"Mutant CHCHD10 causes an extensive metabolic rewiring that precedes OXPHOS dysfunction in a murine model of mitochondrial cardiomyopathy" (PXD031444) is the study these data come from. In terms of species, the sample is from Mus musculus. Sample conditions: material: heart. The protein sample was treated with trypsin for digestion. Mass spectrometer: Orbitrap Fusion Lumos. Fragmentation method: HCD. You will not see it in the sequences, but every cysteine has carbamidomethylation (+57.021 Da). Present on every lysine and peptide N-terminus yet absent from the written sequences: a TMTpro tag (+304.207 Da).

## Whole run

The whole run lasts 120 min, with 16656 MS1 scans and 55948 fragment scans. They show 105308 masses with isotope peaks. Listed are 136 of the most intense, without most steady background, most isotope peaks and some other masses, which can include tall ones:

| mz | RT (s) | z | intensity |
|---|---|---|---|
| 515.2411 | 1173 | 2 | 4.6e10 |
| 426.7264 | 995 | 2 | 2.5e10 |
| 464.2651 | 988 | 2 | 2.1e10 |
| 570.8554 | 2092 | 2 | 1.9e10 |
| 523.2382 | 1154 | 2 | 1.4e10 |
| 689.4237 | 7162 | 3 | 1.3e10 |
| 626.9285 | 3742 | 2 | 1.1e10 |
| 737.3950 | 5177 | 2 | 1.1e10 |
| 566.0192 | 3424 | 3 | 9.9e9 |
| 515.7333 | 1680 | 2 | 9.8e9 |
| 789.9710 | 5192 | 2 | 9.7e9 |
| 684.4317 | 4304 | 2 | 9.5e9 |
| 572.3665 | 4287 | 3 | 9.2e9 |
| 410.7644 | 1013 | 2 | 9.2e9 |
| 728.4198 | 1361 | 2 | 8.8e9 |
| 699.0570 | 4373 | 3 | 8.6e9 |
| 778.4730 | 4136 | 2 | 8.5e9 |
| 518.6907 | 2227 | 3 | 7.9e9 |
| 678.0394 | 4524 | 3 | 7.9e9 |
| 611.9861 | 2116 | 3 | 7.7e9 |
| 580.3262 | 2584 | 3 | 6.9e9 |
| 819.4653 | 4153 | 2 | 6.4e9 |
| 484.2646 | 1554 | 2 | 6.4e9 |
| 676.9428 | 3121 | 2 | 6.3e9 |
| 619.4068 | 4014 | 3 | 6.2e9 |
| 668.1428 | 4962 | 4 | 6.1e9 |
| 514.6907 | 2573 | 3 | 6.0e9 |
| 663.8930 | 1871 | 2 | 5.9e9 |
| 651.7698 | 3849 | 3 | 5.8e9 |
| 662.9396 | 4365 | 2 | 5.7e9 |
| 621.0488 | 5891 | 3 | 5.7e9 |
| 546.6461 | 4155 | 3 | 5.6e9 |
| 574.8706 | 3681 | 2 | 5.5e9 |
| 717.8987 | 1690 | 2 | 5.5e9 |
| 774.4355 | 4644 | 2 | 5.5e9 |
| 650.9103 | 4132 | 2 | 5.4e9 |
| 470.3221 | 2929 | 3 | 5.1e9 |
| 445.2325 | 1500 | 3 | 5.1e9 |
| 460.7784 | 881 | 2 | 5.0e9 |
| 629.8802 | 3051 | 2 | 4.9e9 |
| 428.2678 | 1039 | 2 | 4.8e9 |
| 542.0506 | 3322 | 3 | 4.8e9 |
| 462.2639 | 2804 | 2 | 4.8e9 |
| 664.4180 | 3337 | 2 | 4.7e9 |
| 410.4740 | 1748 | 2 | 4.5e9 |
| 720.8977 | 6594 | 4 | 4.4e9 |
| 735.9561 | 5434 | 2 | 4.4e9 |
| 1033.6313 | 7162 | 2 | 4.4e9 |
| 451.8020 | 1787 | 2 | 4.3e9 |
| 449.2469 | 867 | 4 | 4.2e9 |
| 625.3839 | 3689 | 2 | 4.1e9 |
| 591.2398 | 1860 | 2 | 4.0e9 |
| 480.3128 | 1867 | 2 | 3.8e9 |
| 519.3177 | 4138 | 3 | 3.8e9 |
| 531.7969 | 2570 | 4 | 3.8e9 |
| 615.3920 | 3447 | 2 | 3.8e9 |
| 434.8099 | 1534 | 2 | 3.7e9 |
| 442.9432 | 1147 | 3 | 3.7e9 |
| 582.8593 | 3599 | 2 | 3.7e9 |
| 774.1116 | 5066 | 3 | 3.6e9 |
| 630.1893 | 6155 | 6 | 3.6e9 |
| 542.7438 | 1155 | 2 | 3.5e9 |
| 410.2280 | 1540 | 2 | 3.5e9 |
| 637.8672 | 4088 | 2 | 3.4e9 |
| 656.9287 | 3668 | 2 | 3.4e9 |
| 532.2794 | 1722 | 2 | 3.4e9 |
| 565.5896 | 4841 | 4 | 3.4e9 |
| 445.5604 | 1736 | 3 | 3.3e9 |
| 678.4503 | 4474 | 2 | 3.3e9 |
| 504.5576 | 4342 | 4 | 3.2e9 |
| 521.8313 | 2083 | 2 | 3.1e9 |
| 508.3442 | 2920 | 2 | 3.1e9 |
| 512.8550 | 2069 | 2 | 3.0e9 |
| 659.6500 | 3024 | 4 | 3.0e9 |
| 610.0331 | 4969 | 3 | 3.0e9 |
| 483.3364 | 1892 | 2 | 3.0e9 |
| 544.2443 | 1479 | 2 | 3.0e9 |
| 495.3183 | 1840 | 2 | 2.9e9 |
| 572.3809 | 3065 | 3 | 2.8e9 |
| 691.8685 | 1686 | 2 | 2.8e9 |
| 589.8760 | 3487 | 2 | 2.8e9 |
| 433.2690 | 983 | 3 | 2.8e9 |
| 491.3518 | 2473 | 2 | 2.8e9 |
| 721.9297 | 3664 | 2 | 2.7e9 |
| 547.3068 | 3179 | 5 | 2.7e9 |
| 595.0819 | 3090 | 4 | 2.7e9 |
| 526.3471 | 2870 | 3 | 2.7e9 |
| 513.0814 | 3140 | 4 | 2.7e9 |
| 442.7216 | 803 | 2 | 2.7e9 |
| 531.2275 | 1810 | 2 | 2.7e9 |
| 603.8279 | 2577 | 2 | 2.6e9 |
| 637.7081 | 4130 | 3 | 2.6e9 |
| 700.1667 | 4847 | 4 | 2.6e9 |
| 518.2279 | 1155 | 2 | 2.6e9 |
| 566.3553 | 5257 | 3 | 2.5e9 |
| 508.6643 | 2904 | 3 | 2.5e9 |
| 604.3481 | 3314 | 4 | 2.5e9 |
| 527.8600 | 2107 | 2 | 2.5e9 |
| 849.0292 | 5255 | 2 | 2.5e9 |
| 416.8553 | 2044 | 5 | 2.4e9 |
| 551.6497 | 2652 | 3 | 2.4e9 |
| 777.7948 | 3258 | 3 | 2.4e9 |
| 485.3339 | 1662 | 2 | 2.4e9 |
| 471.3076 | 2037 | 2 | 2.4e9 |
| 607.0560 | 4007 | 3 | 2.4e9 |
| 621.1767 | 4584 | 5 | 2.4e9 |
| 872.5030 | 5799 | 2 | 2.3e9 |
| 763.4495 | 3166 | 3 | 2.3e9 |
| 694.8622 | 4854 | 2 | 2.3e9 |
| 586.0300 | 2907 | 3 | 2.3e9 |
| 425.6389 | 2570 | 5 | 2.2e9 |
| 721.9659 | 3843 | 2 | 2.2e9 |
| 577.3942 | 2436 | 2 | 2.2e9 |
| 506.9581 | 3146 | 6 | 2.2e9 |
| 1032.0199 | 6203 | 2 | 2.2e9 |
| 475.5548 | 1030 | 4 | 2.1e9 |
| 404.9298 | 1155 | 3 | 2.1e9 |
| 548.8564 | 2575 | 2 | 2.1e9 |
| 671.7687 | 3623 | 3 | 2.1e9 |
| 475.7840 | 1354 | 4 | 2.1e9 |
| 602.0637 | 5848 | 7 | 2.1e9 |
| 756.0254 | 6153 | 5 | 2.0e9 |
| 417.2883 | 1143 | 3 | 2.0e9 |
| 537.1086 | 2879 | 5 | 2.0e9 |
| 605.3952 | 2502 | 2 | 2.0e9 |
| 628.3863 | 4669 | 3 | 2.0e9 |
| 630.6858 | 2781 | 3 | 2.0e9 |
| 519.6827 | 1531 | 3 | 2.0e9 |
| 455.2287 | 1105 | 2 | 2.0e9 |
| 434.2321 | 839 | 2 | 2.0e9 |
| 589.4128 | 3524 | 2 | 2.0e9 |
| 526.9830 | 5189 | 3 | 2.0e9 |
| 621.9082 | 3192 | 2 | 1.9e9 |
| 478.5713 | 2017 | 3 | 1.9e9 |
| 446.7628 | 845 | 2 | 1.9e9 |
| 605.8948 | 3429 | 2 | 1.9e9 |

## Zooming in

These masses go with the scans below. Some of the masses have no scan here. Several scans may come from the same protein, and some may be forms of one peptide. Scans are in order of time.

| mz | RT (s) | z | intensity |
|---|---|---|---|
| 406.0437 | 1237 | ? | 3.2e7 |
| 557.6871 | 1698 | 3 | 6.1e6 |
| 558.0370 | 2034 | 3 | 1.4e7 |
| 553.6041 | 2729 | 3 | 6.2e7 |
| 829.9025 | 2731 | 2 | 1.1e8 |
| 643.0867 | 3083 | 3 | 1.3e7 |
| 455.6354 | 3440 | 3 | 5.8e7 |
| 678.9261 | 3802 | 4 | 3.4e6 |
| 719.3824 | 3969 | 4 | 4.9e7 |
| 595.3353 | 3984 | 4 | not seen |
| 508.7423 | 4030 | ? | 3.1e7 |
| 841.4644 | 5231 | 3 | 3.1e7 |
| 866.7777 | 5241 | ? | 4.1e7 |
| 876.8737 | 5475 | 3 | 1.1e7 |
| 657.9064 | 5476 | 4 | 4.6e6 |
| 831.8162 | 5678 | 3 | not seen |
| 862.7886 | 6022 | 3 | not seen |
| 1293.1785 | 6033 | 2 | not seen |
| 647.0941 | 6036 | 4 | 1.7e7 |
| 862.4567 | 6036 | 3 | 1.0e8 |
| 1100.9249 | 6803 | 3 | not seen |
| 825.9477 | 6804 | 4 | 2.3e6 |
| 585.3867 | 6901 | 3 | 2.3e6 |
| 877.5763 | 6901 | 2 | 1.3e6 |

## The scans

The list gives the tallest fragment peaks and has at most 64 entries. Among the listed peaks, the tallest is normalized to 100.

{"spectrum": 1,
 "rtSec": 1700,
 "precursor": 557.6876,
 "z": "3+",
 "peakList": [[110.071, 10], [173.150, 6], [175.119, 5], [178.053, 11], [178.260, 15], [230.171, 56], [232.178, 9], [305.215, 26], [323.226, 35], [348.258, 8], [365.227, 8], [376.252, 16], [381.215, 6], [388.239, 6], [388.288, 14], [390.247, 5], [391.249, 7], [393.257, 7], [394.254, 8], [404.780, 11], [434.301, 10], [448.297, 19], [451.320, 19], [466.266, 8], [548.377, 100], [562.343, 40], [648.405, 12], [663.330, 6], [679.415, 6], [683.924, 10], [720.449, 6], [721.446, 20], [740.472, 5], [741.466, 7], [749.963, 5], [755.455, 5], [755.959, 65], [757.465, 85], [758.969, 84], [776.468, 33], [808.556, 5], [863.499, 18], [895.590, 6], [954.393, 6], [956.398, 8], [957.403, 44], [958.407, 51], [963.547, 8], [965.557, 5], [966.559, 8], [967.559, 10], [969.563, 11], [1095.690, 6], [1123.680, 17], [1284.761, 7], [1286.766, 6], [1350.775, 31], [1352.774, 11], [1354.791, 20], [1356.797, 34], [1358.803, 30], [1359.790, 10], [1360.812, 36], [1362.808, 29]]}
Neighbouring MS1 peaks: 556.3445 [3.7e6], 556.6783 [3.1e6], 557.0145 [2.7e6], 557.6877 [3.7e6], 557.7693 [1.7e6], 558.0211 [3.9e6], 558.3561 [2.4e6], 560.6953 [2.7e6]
Marked peaks: y1 +K (451.32), y2 +P (548.38), y3 +M (679.42), y4 +P (776.47), y5 +S (863.50), y6^2 +K (648.41), b1 +A (376.25), b2 +K (808.56), b2^2 (404.78), b3 +S (895.59), b3^2 (448.30), b5 +PM (1123.68), b5^2 (562.34), a1 (348.26), a5 (1095.69), tag ion (305.22)
Top candidate: AKSPMPK
Assignment confidence: secure
Could also be: nothing close
Protein: Neurofilament medium polypeptide (Nefm, P08553)

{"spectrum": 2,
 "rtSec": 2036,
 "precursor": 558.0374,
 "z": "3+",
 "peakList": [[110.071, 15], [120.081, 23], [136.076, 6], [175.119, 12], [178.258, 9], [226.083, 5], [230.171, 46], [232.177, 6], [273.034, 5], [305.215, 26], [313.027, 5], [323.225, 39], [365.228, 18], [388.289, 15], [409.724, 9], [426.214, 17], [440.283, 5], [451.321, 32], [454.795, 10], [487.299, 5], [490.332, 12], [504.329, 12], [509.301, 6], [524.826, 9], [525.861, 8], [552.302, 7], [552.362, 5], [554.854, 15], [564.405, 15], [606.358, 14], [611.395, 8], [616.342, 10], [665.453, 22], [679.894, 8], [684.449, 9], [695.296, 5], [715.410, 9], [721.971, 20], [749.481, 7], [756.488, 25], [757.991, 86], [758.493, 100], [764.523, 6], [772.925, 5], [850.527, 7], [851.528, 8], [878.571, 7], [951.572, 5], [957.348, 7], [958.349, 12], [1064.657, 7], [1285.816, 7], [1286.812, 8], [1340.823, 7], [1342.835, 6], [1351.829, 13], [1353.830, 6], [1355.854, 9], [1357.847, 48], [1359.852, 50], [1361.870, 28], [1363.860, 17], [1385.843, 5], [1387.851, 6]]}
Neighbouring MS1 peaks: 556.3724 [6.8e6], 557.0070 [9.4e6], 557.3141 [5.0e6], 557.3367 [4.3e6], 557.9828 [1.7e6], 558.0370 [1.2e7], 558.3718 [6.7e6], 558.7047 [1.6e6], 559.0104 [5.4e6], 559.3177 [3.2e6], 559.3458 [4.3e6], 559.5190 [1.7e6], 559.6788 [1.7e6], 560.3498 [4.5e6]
Marked peaks: y1 +K (451.32), y2 +L (564.41), y3 +T (665.45), y4 +V (764.52), y5 +N (878.57), b3^2 +GKN (454.80), b4^2 +V (504.33), b5^2 +T (554.85), b6^2 +L (611.40), prec-17^3 (552.36), tag ion (305.22)
Top candidate: GKNVTLK
Assignment confidence: probable
Could also be: nothing close
Protein: Nucleosome assembly protein 1-like 1 (Nap1l1, P28656)

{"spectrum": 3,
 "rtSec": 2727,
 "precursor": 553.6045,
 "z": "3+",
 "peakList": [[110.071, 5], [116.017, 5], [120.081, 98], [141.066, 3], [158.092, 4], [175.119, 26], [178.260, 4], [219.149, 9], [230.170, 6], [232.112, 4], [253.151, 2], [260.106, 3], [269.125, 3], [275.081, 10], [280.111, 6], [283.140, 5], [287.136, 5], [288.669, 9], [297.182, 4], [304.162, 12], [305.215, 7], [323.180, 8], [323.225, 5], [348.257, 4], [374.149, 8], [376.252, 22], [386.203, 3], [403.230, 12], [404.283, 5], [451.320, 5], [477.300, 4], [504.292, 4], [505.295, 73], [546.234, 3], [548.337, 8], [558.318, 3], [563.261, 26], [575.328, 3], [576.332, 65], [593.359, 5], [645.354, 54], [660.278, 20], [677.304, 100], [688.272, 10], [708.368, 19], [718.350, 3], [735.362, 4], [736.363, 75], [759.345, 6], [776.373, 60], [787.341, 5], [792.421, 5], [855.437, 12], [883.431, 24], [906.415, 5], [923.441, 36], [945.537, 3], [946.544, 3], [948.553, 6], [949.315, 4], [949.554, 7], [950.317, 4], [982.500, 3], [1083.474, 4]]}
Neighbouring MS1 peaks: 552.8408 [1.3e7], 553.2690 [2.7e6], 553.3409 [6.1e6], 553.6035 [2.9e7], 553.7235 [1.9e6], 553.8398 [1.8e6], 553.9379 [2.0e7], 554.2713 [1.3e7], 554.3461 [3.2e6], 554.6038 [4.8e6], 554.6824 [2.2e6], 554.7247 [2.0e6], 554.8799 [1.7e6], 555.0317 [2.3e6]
Marked peaks: y1 +R (175.12), y2 +E (304.16), y3 +V (403.23), y4 +C (563.26), y5 +N (677.30), y6 +V (776.37), y7 +F (923.44), y8 +C (1083.47), b1 +A (376.25), b2 +E (505.30), b3 +A (576.33), b4 +C (736.36), b5 +F (883.43), b6 +V (982.50), y1-17 (158.09), y2-17 (287.14), y3-17 (386.20), y4-17 (546.23), y5-17 (660.28), y6-17 (759.35), y7-17 (906.42), b3-18 (558.32), b4-18 (718.35), a1 (348.26), a2 (477.30), a3 (548.34), a4 (708.37), a5 (855.44), internal CV-28 (232.11), internal CV (260.11), internal NC (275.08), internal VNC (374.15), imm. F (120.08), tag ion (305.22)
Top candidate: AEACFVNCVER
Assignment confidence: secure
Could also be: nothing close
Protein: Mitochondrial import inner membrane translocase subunit Tim8 A (Timm8a1, Q9WVA2)

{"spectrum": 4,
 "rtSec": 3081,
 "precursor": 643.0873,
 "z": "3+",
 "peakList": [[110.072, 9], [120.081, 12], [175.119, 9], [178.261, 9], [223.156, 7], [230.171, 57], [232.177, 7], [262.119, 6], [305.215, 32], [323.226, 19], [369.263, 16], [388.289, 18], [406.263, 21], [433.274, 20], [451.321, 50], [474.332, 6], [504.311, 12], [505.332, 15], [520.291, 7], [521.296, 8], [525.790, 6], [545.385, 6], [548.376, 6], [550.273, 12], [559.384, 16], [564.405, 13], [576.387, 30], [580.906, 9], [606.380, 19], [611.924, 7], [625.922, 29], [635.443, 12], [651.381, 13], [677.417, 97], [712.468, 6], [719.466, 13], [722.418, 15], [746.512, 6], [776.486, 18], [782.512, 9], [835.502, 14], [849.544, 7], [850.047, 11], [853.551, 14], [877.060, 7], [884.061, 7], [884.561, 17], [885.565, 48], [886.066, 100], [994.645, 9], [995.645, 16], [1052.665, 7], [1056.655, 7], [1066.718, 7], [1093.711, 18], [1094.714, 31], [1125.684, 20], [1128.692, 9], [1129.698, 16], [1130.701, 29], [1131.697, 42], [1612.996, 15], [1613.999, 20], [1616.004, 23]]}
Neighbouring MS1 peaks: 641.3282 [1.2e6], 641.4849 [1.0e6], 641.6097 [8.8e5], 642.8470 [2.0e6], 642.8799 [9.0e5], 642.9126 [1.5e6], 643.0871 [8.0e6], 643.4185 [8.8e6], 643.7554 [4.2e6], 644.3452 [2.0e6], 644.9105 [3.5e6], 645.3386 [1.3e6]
Marked peaks: y1 +K (451.32), y3 +PE (677.42), y4 +V (776.49), b1 +T (406.26), b2 +V (505.33), b3 +T (606.38), b4 +I (719.47), b5^2 +K (576.39), b6^2 +V (625.92), internal VTIK (746.51), tag ion (305.22)
Top candidate: TVTIKVPEK
Assignment confidence: secure
Could also be: nothing close
Protein: Aldehyde dehydrogenase X, mitochondrial (Aldh1b1, Q9CZS1)

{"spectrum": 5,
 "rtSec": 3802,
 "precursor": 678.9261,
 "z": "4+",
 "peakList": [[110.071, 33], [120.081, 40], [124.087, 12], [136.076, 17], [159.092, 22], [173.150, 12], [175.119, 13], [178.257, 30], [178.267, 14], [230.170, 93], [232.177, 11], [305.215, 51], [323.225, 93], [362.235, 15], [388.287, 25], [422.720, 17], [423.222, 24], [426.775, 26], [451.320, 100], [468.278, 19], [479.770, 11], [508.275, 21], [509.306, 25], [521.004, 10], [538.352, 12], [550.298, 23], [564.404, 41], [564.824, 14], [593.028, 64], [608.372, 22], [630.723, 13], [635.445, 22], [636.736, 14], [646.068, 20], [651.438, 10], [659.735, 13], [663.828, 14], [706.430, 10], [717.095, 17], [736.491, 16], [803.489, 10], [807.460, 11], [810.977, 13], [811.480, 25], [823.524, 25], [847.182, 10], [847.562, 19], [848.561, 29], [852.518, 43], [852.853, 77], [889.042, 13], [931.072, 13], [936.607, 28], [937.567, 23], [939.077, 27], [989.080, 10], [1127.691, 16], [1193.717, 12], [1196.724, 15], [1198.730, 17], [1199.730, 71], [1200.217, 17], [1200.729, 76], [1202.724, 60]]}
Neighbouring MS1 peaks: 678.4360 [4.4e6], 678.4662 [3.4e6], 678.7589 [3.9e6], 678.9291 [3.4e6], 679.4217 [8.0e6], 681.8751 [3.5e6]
Marked peaks: y1 +K (451.32), y2 +L (564.40), y3 +A (635.45), y4 +T (736.49), y5 +S (823.52), y6 +I (936.61), y11^2 (931.07), b2^2 +KD (426.78), b5^3 +YLK (521.00), b7^2 +TD (889.04), b7^3 (593.03), b8^3 +I (630.72), b9^3 +S (659.74), b11^3 +TA (717.10), imm. Y (136.08), tag ion (305.22)
Top candidate: KDYLKTDISTALK
Assignment confidence: secure
Could also be: nothing close
Protein: Neurofilament medium polypeptide (Nefm, P08553)

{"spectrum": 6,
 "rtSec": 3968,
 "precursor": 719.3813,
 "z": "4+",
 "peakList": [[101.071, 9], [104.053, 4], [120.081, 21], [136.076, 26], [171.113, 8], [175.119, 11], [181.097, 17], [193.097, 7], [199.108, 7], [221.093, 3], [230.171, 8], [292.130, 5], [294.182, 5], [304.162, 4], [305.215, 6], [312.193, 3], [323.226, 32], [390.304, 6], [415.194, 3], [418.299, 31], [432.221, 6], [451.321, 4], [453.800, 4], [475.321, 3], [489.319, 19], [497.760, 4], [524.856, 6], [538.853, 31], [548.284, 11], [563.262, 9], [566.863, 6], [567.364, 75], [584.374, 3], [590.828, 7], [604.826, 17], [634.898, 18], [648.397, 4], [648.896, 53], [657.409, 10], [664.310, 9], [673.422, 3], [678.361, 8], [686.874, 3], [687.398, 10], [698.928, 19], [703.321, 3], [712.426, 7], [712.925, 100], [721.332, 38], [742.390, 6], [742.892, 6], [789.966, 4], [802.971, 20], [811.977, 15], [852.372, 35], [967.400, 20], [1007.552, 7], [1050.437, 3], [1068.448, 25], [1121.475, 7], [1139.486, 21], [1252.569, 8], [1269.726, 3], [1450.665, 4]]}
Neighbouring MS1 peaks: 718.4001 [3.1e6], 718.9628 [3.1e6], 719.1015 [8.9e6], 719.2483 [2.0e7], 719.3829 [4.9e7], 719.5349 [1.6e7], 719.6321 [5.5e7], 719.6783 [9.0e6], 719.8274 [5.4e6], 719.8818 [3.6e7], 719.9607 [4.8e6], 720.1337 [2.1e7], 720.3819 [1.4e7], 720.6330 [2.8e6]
Marked peaks: none made
Top candidate: no confident match

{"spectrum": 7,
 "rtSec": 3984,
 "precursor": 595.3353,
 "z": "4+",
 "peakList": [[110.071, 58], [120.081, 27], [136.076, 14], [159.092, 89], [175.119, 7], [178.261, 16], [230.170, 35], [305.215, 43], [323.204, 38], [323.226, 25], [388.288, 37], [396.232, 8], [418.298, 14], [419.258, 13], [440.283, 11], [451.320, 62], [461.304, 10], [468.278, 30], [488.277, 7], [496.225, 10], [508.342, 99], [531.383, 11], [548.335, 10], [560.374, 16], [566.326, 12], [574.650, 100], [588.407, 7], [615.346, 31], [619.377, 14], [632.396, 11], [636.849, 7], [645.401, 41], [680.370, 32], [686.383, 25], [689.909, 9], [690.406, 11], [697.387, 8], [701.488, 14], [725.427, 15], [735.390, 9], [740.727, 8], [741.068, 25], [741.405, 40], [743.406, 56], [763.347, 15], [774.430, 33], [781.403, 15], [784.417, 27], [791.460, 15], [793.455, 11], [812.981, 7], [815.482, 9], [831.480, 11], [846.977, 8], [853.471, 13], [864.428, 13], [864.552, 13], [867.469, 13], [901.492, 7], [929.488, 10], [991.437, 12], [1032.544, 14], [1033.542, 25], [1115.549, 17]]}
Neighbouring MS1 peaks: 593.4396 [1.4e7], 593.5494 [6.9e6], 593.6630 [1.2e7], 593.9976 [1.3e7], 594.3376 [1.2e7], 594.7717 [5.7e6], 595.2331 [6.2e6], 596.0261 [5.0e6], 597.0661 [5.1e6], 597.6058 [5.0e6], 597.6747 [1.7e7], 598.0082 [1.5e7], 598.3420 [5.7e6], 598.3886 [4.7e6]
Marked peaks: y1 +K (451.32), y2 +G (508.34), y3 +H (645.40), y3^2 (323.20), y4 +W (831.48), y5^2 +K (632.40), y6^2 +D (689.91), y7^2 +A (725.43), y9^2 +GW (846.98), b1 +Y (468.28), b2 +F (615.35), b3 +A (686.38), b4 +G (743.41), b5 +W (929.49), b7 +AD (1115.55), b8^2 +K (774.43), b9^2 +W (867.47), a1 (440.28), a5 (901.49), internal DK (548.34), internal ADK (619.38), imm. H (110.07), imm. F (120.08), imm. Y (136.08), imm. W (159.09), tag ion (305.22), y6^2 M+1 (690.41)
Top candidate: YFAGWADKWHGK
Assignment confidence: secure
Could also be: nothing close
Protein: Aldehyde dehydrogenase X, mitochondrial (Aldh1b1, Q9CZS1)

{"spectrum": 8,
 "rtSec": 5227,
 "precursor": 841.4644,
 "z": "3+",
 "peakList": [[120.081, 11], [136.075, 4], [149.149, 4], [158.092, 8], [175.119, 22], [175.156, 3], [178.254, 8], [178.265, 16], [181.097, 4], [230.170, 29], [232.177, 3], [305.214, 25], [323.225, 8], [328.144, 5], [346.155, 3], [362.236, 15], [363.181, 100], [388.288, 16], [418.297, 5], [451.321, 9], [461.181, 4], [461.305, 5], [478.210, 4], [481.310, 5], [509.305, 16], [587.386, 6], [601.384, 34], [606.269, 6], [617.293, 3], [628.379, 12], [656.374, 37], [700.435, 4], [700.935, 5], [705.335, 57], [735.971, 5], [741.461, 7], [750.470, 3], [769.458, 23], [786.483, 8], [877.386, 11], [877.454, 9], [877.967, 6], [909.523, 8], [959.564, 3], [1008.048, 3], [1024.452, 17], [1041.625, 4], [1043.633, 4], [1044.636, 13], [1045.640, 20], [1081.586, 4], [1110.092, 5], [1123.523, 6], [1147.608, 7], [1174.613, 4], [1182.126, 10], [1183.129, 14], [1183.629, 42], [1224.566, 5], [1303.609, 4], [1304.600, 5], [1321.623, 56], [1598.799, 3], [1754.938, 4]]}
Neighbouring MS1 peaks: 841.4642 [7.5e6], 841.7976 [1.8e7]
Marked peaks: y1 +R (175.12), y3 +GM (363.18), y4 +D (478.21), y5 +Q (606.27), y6 +V (705.34), y8 +GD (877.39), y9 +F (1024.45), y10 +V (1123.52), y11 +T (1224.57), y12 +P (1321.62), b1 +G (362.24), b2 +F (509.31), b3 +F (656.37), b4 +I (769.46), b5^2 +K (601.38), b7^2 +PT (700.44), b11^2 (909.52), y1-17 (158.09), y3-17 (346.16), y4-17 (461.18), y12-18 (1303.61), y12-17 (1304.60), b8-17^2 (741.46), a2 (481.31), a3 (628.38), internal PTVFGD (617.29), imm. F (120.08), tag ion (305.21), b7^2 M+1 (700.94)
Top candidate: GFFIKPTVFGDVQDGMR
Assignment confidence: secure
Could also be: nothing close
Protein: Aldehyde dehydrogenase X, mitochondrial (Aldh1b1, Q9CZS1)

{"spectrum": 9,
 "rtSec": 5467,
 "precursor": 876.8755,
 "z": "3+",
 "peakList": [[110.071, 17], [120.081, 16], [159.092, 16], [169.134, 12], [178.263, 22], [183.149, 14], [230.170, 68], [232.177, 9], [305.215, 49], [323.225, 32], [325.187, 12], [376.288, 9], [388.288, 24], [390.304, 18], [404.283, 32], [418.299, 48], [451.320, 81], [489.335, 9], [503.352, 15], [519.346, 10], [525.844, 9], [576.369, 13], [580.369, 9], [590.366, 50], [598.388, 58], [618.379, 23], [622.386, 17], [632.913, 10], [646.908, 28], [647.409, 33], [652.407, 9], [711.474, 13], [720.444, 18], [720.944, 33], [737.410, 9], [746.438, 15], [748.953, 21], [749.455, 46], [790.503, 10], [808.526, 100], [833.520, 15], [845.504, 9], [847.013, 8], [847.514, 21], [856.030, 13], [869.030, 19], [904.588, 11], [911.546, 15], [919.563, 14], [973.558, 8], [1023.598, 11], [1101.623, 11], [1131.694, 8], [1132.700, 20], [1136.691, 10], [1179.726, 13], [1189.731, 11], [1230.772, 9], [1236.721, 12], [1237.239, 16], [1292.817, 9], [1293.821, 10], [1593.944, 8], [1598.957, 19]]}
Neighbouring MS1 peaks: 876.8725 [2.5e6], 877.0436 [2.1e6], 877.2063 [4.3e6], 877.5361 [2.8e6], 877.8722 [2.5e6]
Marked peaks: y1 +K (451.32), y2 +F (598.39), y3 +L (711.47), y4 +P (808.53), y7 +PVQ (1132.70), y8 +G (1189.73), b1 +I (418.30), b2 +A (489.34), b4^2 +KE (525.84), b5 +E (1179.73), b5^2 (590.37), b6 +I (1292.82), b6^2 (646.91), b7^2 +F (720.44), b8^2 +G (748.95), b9 +P (1593.94), b10^2 +V (847.01), y5-17 (919.56), a1 (390.30), internal PVQ (325.19), imm. F (120.08), tag ion (305.22), b6^2 M+1 (647.41), b6 M+1 (1293.82)
Top candidate: IAKEEIFGPVQPLFK
Assignment confidence: secure
Could also be: nothing close
Protein: Aldehyde dehydrogenase X, mitochondrial (Aldh1b1, Q9CZS1)

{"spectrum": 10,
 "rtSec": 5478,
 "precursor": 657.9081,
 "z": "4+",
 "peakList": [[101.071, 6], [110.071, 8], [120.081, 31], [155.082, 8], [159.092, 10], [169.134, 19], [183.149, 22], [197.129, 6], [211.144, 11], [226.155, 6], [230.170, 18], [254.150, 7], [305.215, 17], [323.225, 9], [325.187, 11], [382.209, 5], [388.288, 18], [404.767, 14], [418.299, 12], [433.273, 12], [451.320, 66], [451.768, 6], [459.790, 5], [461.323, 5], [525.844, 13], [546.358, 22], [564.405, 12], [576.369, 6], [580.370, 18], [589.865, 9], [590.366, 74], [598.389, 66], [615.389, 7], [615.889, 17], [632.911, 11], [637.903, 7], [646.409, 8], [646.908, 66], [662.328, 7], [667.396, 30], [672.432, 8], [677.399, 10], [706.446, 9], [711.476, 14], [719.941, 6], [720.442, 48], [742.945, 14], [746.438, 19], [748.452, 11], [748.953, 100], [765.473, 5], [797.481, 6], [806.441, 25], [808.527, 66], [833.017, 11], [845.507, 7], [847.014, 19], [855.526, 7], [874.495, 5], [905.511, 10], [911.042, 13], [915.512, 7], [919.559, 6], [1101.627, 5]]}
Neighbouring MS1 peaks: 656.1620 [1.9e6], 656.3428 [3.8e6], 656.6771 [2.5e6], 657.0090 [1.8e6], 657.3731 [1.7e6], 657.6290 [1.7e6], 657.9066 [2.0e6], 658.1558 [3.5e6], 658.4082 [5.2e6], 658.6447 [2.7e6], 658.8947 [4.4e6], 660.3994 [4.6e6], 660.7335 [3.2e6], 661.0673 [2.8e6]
Same neutral mass as scan 9, in a different charge state and at about the same time. Shared peaks include that scan's b6^2, b7^2, b8^2, b10^2, y1, y2, y3 and y4.
Marked peaks: y1 +K (451.32), y2 +F (598.39), y3 +L (711.48), y4 +P (808.53), y4^2 (404.77), b1 +I (418.30), b3^2 +AK (461.32), b4^2 +E (525.84), b5^2 +E (590.37), b6^2 +I (646.91), b7^2 +F (720.44), b8^2 +G (748.95), b9^2 +P (797.48), b10^2 +V (847.01), b11^2 +Q (911.04), y5-17 (919.56), b6-18^2 (637.90), internal GP (155.08), internal PV-28 (169.13), internal PL-28 (183.15), internal PV (197.13), internal PL (211.14), internal GPV (254.15), internal PVQ (325.19), internal GPVQ (382.21), imm. Q (101.07), imm. F (120.08), tag ion (305.22)
Top candidate: IAKEEIFGPVQPLFK
Assignment confidence: secure
Could also be: nothing close
Protein: Aldehyde dehydrogenase X, mitochondrial (Aldh1b1, Q9CZS1)

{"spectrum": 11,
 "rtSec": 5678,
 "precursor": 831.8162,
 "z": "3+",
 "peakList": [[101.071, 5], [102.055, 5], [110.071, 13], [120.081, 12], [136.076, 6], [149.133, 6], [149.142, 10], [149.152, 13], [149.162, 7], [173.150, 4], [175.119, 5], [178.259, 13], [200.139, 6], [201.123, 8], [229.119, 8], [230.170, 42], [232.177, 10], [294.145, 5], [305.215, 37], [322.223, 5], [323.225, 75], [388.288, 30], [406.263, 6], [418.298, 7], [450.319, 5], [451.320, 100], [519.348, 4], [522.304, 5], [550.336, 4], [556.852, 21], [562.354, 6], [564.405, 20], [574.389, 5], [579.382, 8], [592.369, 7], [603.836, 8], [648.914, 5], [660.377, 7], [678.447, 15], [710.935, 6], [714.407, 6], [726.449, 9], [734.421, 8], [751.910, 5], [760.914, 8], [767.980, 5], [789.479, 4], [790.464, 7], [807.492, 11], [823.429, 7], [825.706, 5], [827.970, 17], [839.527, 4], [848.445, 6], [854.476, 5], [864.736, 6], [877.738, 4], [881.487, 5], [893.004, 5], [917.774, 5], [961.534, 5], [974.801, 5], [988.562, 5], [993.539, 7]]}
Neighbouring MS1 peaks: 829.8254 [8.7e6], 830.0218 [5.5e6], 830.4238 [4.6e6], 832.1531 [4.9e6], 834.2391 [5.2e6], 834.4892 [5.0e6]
Marked peaks: y1 +K (451.32), y2 +Q (579.38), y3 +F (726.45), y4 +L (839.53), b4^2 (556.85), b5^2 +A (592.37), b6^2 +L (648.91), b9^2 +NED (827.97), y2-17 (562.35), imm. Q (101.07), imm. E (102.06), imm. F (120.08), tag ion (305.22)
Top candidate: KLFDALNEDLFQK
Assignment confidence: probable
Could also be: nothing close
Protein: Heat shock 70 kDa protein 13 (Hspa13, Q8BM72)

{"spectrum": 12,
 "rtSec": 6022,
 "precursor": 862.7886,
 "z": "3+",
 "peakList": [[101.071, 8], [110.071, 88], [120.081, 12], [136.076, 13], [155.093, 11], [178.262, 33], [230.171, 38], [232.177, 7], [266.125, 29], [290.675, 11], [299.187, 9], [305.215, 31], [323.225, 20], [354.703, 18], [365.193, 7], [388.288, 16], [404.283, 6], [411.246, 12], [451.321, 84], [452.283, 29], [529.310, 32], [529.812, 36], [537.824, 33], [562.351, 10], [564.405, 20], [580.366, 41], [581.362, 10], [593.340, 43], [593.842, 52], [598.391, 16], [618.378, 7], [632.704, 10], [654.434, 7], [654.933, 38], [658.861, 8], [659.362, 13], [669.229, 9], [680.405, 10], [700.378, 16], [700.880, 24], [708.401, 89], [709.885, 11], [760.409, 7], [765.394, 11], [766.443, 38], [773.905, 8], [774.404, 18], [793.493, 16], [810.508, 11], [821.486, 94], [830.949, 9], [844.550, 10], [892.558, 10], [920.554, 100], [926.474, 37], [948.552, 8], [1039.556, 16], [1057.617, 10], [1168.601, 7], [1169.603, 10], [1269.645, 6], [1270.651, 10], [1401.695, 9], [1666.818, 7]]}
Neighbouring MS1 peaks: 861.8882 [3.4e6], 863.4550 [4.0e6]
Marked peaks: y1 +K (451.32), y2 +E (580.37), y3 +W (766.44), y4 +C (926.47), y5 +L (1039.56), y6 +E (1168.60), y7 +T (1269.65), b1 +F (452.28), b3 +QQ (708.40), b4 +L (821.49), b5 +V (920.55), b6 +H (1057.62), b6^2 (529.31), b7^2 +Q (593.34), b8^2 +M (658.86), b10^2 +TE (773.91), y2-18 (562.35), b9-18^2 (700.38), b10-17^2 (765.39), a3 (680.41), a4 (793.49), a5 (892.56), internal HQ (266.13), internal VHQ (365.19), imm. Q (101.07), imm. H (110.07), imm. F (120.08), tag ion (305.22), b6^2 M+1 (529.81), b7^2 M+1 (593.84), b8^2 M+1 (659.36), b9-18^2 M+1 (700.88), b10^2 M+1 (774.40), y6 M+1 (1169.60), y7 M+1 (1270.65)
Top candidate: FQQLVHQMTELCWEK as its M+1 isotope
Assignment confidence: probable
Could also be: nothing close
Protein: Mitochondrial import inner membrane translocase subunit Tim8 A (Timm8a1, Q9WVA2)

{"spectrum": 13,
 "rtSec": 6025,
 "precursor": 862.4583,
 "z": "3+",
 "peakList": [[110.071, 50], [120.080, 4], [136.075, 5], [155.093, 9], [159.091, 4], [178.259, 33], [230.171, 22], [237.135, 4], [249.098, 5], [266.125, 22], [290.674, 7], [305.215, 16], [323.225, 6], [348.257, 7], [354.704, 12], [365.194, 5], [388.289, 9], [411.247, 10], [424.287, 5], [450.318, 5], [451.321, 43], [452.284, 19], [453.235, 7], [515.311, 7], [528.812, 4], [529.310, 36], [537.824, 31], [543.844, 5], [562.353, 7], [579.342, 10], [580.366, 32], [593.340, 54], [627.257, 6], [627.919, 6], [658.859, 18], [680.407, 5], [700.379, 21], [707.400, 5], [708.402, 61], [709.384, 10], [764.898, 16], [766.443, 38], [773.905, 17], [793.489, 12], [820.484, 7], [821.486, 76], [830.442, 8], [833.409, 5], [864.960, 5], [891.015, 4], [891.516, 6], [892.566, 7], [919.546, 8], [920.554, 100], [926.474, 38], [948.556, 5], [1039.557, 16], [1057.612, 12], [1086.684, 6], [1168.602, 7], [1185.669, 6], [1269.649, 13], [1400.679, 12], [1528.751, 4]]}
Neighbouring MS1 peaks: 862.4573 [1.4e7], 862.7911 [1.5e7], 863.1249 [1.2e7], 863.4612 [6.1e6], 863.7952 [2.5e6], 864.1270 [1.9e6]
Marked peaks: y1 +K (451.32), y2 +E (580.37), y3 +W (766.44), y4 +C (926.47), y5 +L (1039.56), y6 +E (1168.60), y7 +T (1269.65), y8 +M (1400.68), y9 +Q (1528.75), y10^2 +H (833.41), b1 +F (452.28), b3 +QQ (708.40), b4 +L (821.49), b5 +V (920.55), b6 +H (1057.61), b6^2 (529.31), b7 +Q (1185.67), b7^2 (593.34), b8^2 +M (658.86), b9^2 +T (709.38), b10^2 +E (773.91), b11^2 +L (830.44), y2-18 (562.35), b9-18^2 (700.38), b10-18^2 (764.90), a1 (424.29), a3 (680.41), a4 (793.49), internal VH (237.14), internal HQ (266.13), internal VHQ (365.19), imm. H (110.07), imm. F (120.08), imm. W (159.09), tag ion (305.22)
Top candidate: FQQLVHQMTELCWEK
Assignment confidence: secure
Could also be: nothing close
Protein: Mitochondrial import inner membrane translocase subunit Tim8 A (Timm8a1, Q9WVA2)

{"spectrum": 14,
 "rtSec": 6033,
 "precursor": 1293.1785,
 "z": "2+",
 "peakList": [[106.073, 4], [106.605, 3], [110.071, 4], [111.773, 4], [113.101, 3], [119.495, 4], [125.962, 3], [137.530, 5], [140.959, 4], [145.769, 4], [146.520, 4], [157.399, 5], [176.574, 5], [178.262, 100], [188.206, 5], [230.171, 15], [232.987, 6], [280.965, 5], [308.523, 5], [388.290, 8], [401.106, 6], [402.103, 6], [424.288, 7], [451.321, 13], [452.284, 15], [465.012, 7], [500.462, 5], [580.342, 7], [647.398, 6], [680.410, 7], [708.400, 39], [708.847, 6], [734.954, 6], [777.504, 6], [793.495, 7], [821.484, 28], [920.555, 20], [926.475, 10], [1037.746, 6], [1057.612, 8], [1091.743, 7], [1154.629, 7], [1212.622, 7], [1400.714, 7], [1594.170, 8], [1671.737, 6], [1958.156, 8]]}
The same neutral mass as scan 13, at another charge and at about the same time. The peaks in common include that scan's b1, b3, b4, b5, b6, y1 and y4.
Marked peaks: y1 +K (451.32), y4 +CWE (926.48), b1 +F (452.28), b2 +Q (580.34), b3 +Q (708.40), b4 +L (821.48), b5 +V (920.56), b6 +H (1057.61), a1 (424.29), a3 (680.41), a4 (793.50), imm. H (110.07)
Top candidate: FQQLVHQMTELCWEK
Assignment confidence: secure
Could also be: nothing close
Protein: Mitochondrial import inner membrane translocase subunit Tim8 A (Timm8a1, Q9WVA2)

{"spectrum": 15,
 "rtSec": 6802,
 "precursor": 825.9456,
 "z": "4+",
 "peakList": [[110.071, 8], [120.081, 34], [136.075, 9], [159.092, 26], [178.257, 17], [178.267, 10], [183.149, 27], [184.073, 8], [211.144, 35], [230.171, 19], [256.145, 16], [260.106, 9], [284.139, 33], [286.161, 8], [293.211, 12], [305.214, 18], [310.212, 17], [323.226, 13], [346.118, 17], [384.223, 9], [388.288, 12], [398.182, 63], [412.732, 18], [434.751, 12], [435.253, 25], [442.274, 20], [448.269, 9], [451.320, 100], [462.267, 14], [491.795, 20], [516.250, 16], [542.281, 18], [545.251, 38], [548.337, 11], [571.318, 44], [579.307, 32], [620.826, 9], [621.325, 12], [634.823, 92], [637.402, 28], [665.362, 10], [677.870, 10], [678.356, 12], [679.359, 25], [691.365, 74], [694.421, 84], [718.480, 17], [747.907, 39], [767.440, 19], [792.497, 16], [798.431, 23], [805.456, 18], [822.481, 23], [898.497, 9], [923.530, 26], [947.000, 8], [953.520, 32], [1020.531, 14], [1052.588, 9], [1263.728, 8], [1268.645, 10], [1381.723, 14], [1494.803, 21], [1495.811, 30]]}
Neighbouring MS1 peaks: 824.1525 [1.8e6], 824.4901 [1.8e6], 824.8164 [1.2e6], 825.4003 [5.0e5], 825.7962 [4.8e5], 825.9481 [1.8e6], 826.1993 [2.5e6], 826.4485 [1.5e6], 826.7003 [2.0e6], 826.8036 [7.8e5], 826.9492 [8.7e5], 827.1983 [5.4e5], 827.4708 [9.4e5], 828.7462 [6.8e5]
Marked peaks: y1 +K (451.32), y2 +W (637.40), y3 +G (694.42), y4 +Q (822.48), y5 +M (953.52), y6 +V (1052.59), b1 +H (442.27), b2 +E (571.32), b2^2 (286.16), b4 +PV (767.44), b4^2 (384.22), b5^2 +G (412.73), b6 +V (923.53), b6^2 (462.27), b7^2 +C (542.28), b9 +GQ (1268.65), b9^2 (634.82), b10 +I (1381.72), b10^2 (691.37), b11 +I (1494.80), b11^2 (747.91), y4-17 (805.46), internal IP-28 (183.15), internal IP (211.14), internal PW-28 (256.15), internal VC (260.11), internal PW (284.14), internal PLV (310.21), internal CGQ (346.12), internal PWN (398.18), internal PWNF (545.25), imm. H (110.07), imm. F (120.08), imm. W (159.09), tag ion (305.21), b11 M+1 (1495.81)
Top candidate: HEPVGVCGQIIPWNFPLVMQGWK
Assignment confidence: secure
Could also be: nothing close
Protein: Aldehyde dehydrogenase X, mitochondrial (Aldh1b1, Q9CZS1)

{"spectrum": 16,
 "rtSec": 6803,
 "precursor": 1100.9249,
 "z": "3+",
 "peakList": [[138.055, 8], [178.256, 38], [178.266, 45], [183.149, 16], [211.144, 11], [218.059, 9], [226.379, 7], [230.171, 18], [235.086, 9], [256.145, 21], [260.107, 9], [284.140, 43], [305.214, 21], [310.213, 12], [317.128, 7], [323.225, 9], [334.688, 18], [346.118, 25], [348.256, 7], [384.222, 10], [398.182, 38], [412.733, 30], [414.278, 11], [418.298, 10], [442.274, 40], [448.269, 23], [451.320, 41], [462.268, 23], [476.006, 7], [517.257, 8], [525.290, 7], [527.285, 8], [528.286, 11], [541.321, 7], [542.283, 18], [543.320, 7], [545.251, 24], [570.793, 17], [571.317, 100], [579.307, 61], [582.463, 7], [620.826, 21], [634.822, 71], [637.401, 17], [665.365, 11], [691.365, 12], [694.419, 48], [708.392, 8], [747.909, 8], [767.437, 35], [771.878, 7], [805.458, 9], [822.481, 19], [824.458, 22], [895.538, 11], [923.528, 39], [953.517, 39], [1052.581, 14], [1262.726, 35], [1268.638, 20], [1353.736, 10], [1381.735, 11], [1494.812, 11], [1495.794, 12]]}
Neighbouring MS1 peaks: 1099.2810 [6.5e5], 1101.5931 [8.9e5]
Same neutral mass as scan 15, at another charge and at about the same time. The peaks in common include scan 15's b11, b11^2, y1, y2, y3, y4, y5 and y6.
Marked peaks: y1 +K (451.32), y2 +W (637.40), y3 +G (694.42), y4 +Q (822.48), y5 +M (953.52), y6 +V (1052.58), y8 +PL (1262.73), b1 +H (442.27), b2 +E (571.32), b3^2 +P (334.69), b4 +V (767.44), b4^2 (384.22), b5 +G (824.46), b5^2 (412.73), b6 +V (923.53), b6^2 (462.27), b7^2 +C (542.28), b8^2 +G (570.79), b9 +Q (1268.64), b9^2 (634.82), b10^2 +I (691.37), b11 +I (1494.81), b11^2 (747.91), y4-17 (805.46), a1 (414.28), a2 (543.32), a6 (895.54), internal IP-28 (183.15), internal IP (211.14), internal CG (218.06), internal PW-28 (256.15), internal VC (260.11), internal PW (284.14), internal PLV (310.21), internal GVC (317.13), internal CGQ (346.12), internal PWN (398.18), internal PWNF (545.25), tag ion (305.21)
Top candidate: HEPVGVCGQIIPWNFPLVMQGWK
Assignment confidence: secure
Could also be: nothing close
Protein: Aldehyde dehydrogenase X, mitochondrial (Aldh1b1, Q9CZS1)

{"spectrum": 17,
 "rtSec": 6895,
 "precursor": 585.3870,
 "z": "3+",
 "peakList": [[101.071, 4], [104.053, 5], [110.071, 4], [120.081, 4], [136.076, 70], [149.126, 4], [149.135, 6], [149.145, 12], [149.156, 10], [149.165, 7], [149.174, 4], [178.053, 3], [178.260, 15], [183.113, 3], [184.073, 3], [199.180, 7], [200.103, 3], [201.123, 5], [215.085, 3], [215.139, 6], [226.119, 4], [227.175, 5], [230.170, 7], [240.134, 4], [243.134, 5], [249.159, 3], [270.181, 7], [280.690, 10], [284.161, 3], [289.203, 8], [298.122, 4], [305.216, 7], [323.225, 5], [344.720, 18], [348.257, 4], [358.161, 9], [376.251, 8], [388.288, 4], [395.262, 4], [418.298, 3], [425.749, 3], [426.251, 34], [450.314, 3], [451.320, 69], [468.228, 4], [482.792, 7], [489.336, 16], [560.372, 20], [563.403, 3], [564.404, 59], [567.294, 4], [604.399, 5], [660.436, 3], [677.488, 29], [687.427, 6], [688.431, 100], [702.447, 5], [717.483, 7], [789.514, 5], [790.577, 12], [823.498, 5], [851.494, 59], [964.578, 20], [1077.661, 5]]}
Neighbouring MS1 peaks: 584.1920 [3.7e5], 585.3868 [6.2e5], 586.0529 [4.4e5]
Marked peaks: y1 +K (451.32), y2 +L (564.40), y3 +L (677.49), y4 +L (790.58), b1 +A (376.25), b2 +L (489.34), b3 +A (560.37), b4 +Q (688.43), b5 +Y (851.49), b6 +L (964.58), b7 +L (1077.66), a1 (348.26), a4 (660.44), a5 (823.50), internal LL-28 (199.18), internal AQ (200.10), internal LL (227.18), imm. Q (101.07), imm. Y (136.08), tag ion (305.22)
Top candidate: ALAQYLLLLK
Assignment confidence: secure
Could also be: nothing close
Protein: Peroxisomal membrane protein 2 (Pxmp2, P42925)

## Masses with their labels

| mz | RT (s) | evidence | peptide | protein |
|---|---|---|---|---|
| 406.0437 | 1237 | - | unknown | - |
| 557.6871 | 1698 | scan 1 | AKSPMPK | Nefm |
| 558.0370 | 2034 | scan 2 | GKNVTLK | Nap1l1 |
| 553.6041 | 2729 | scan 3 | AEACFVNCVER | Timm8a1 |
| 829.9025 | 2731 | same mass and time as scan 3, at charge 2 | AEACFVNCVER | Timm8a1 |
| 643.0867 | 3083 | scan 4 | TVTIKVPEK | Aldh1b1 |
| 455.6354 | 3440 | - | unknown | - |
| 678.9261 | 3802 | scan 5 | KDYLKTDISTALK | Nefm |
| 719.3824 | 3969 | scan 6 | unknown | - |
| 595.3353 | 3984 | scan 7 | YFAGWADKWHGK | Aldh1b1 |
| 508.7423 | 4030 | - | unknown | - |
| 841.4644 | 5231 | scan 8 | GFFIKPTVFGDVQDGMR | Aldh1b1 |
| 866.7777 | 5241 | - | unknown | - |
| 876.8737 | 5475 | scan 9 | IAKEEIFGPVQPLFK | Aldh1b1 |
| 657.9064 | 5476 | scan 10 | IAKEEIFGPVQPLFK | Aldh1b1 |
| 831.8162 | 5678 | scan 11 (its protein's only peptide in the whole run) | KLFDALNEDLFQK | Hspa13 (rests on one peptide) |
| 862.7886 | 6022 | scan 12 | FQQLVHQMTELCWEK as its M+1 isotope | Timm8a1 |
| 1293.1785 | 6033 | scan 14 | FQQLVHQMTELCWEK | Timm8a1 |
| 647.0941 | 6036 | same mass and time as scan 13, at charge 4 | FQQLVHQMTELCWEK | Timm8a1 |
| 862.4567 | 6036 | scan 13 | FQQLVHQMTELCWEK | Timm8a1 |
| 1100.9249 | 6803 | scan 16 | HEPVGVCGQIIPWNFPLVMQGWK | Aldh1b1 |
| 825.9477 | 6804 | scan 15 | HEPVGVCGQIIPWNFPLVMQGWK | Aldh1b1 |
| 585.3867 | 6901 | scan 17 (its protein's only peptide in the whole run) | ALAQYLLLLK | Pxmp2 (rests on one peptide) |
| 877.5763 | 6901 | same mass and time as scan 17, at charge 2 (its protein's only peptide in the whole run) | ALAQYLLLLK | Pxmp2 (rests on one peptide) |

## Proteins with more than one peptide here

- Scans 1 and 5: 2 peptides of Neurofilament medium polypeptide (Nefm, P08553). These scans cover residues 257-269 and 603-609 of its 848 residues.
- Scans 3, 12, 13 and 14: 2 peptides of Mitochondrial import inner membrane translocase subunit Tim8 A (Timm8a1, Q9WVA2). These scans cover residues 32-46 and 59-69 of its 97 residues.
- Scans 4, 7, 8, 9, 10, 15 and 16: 5 peptides of Aldehyde dehydrogenase X, mitochondrial (Aldh1b1, Q9CZS1). These scans cover residues 150-161, 175-197, 397-428 and 509-517 of its 519 residues.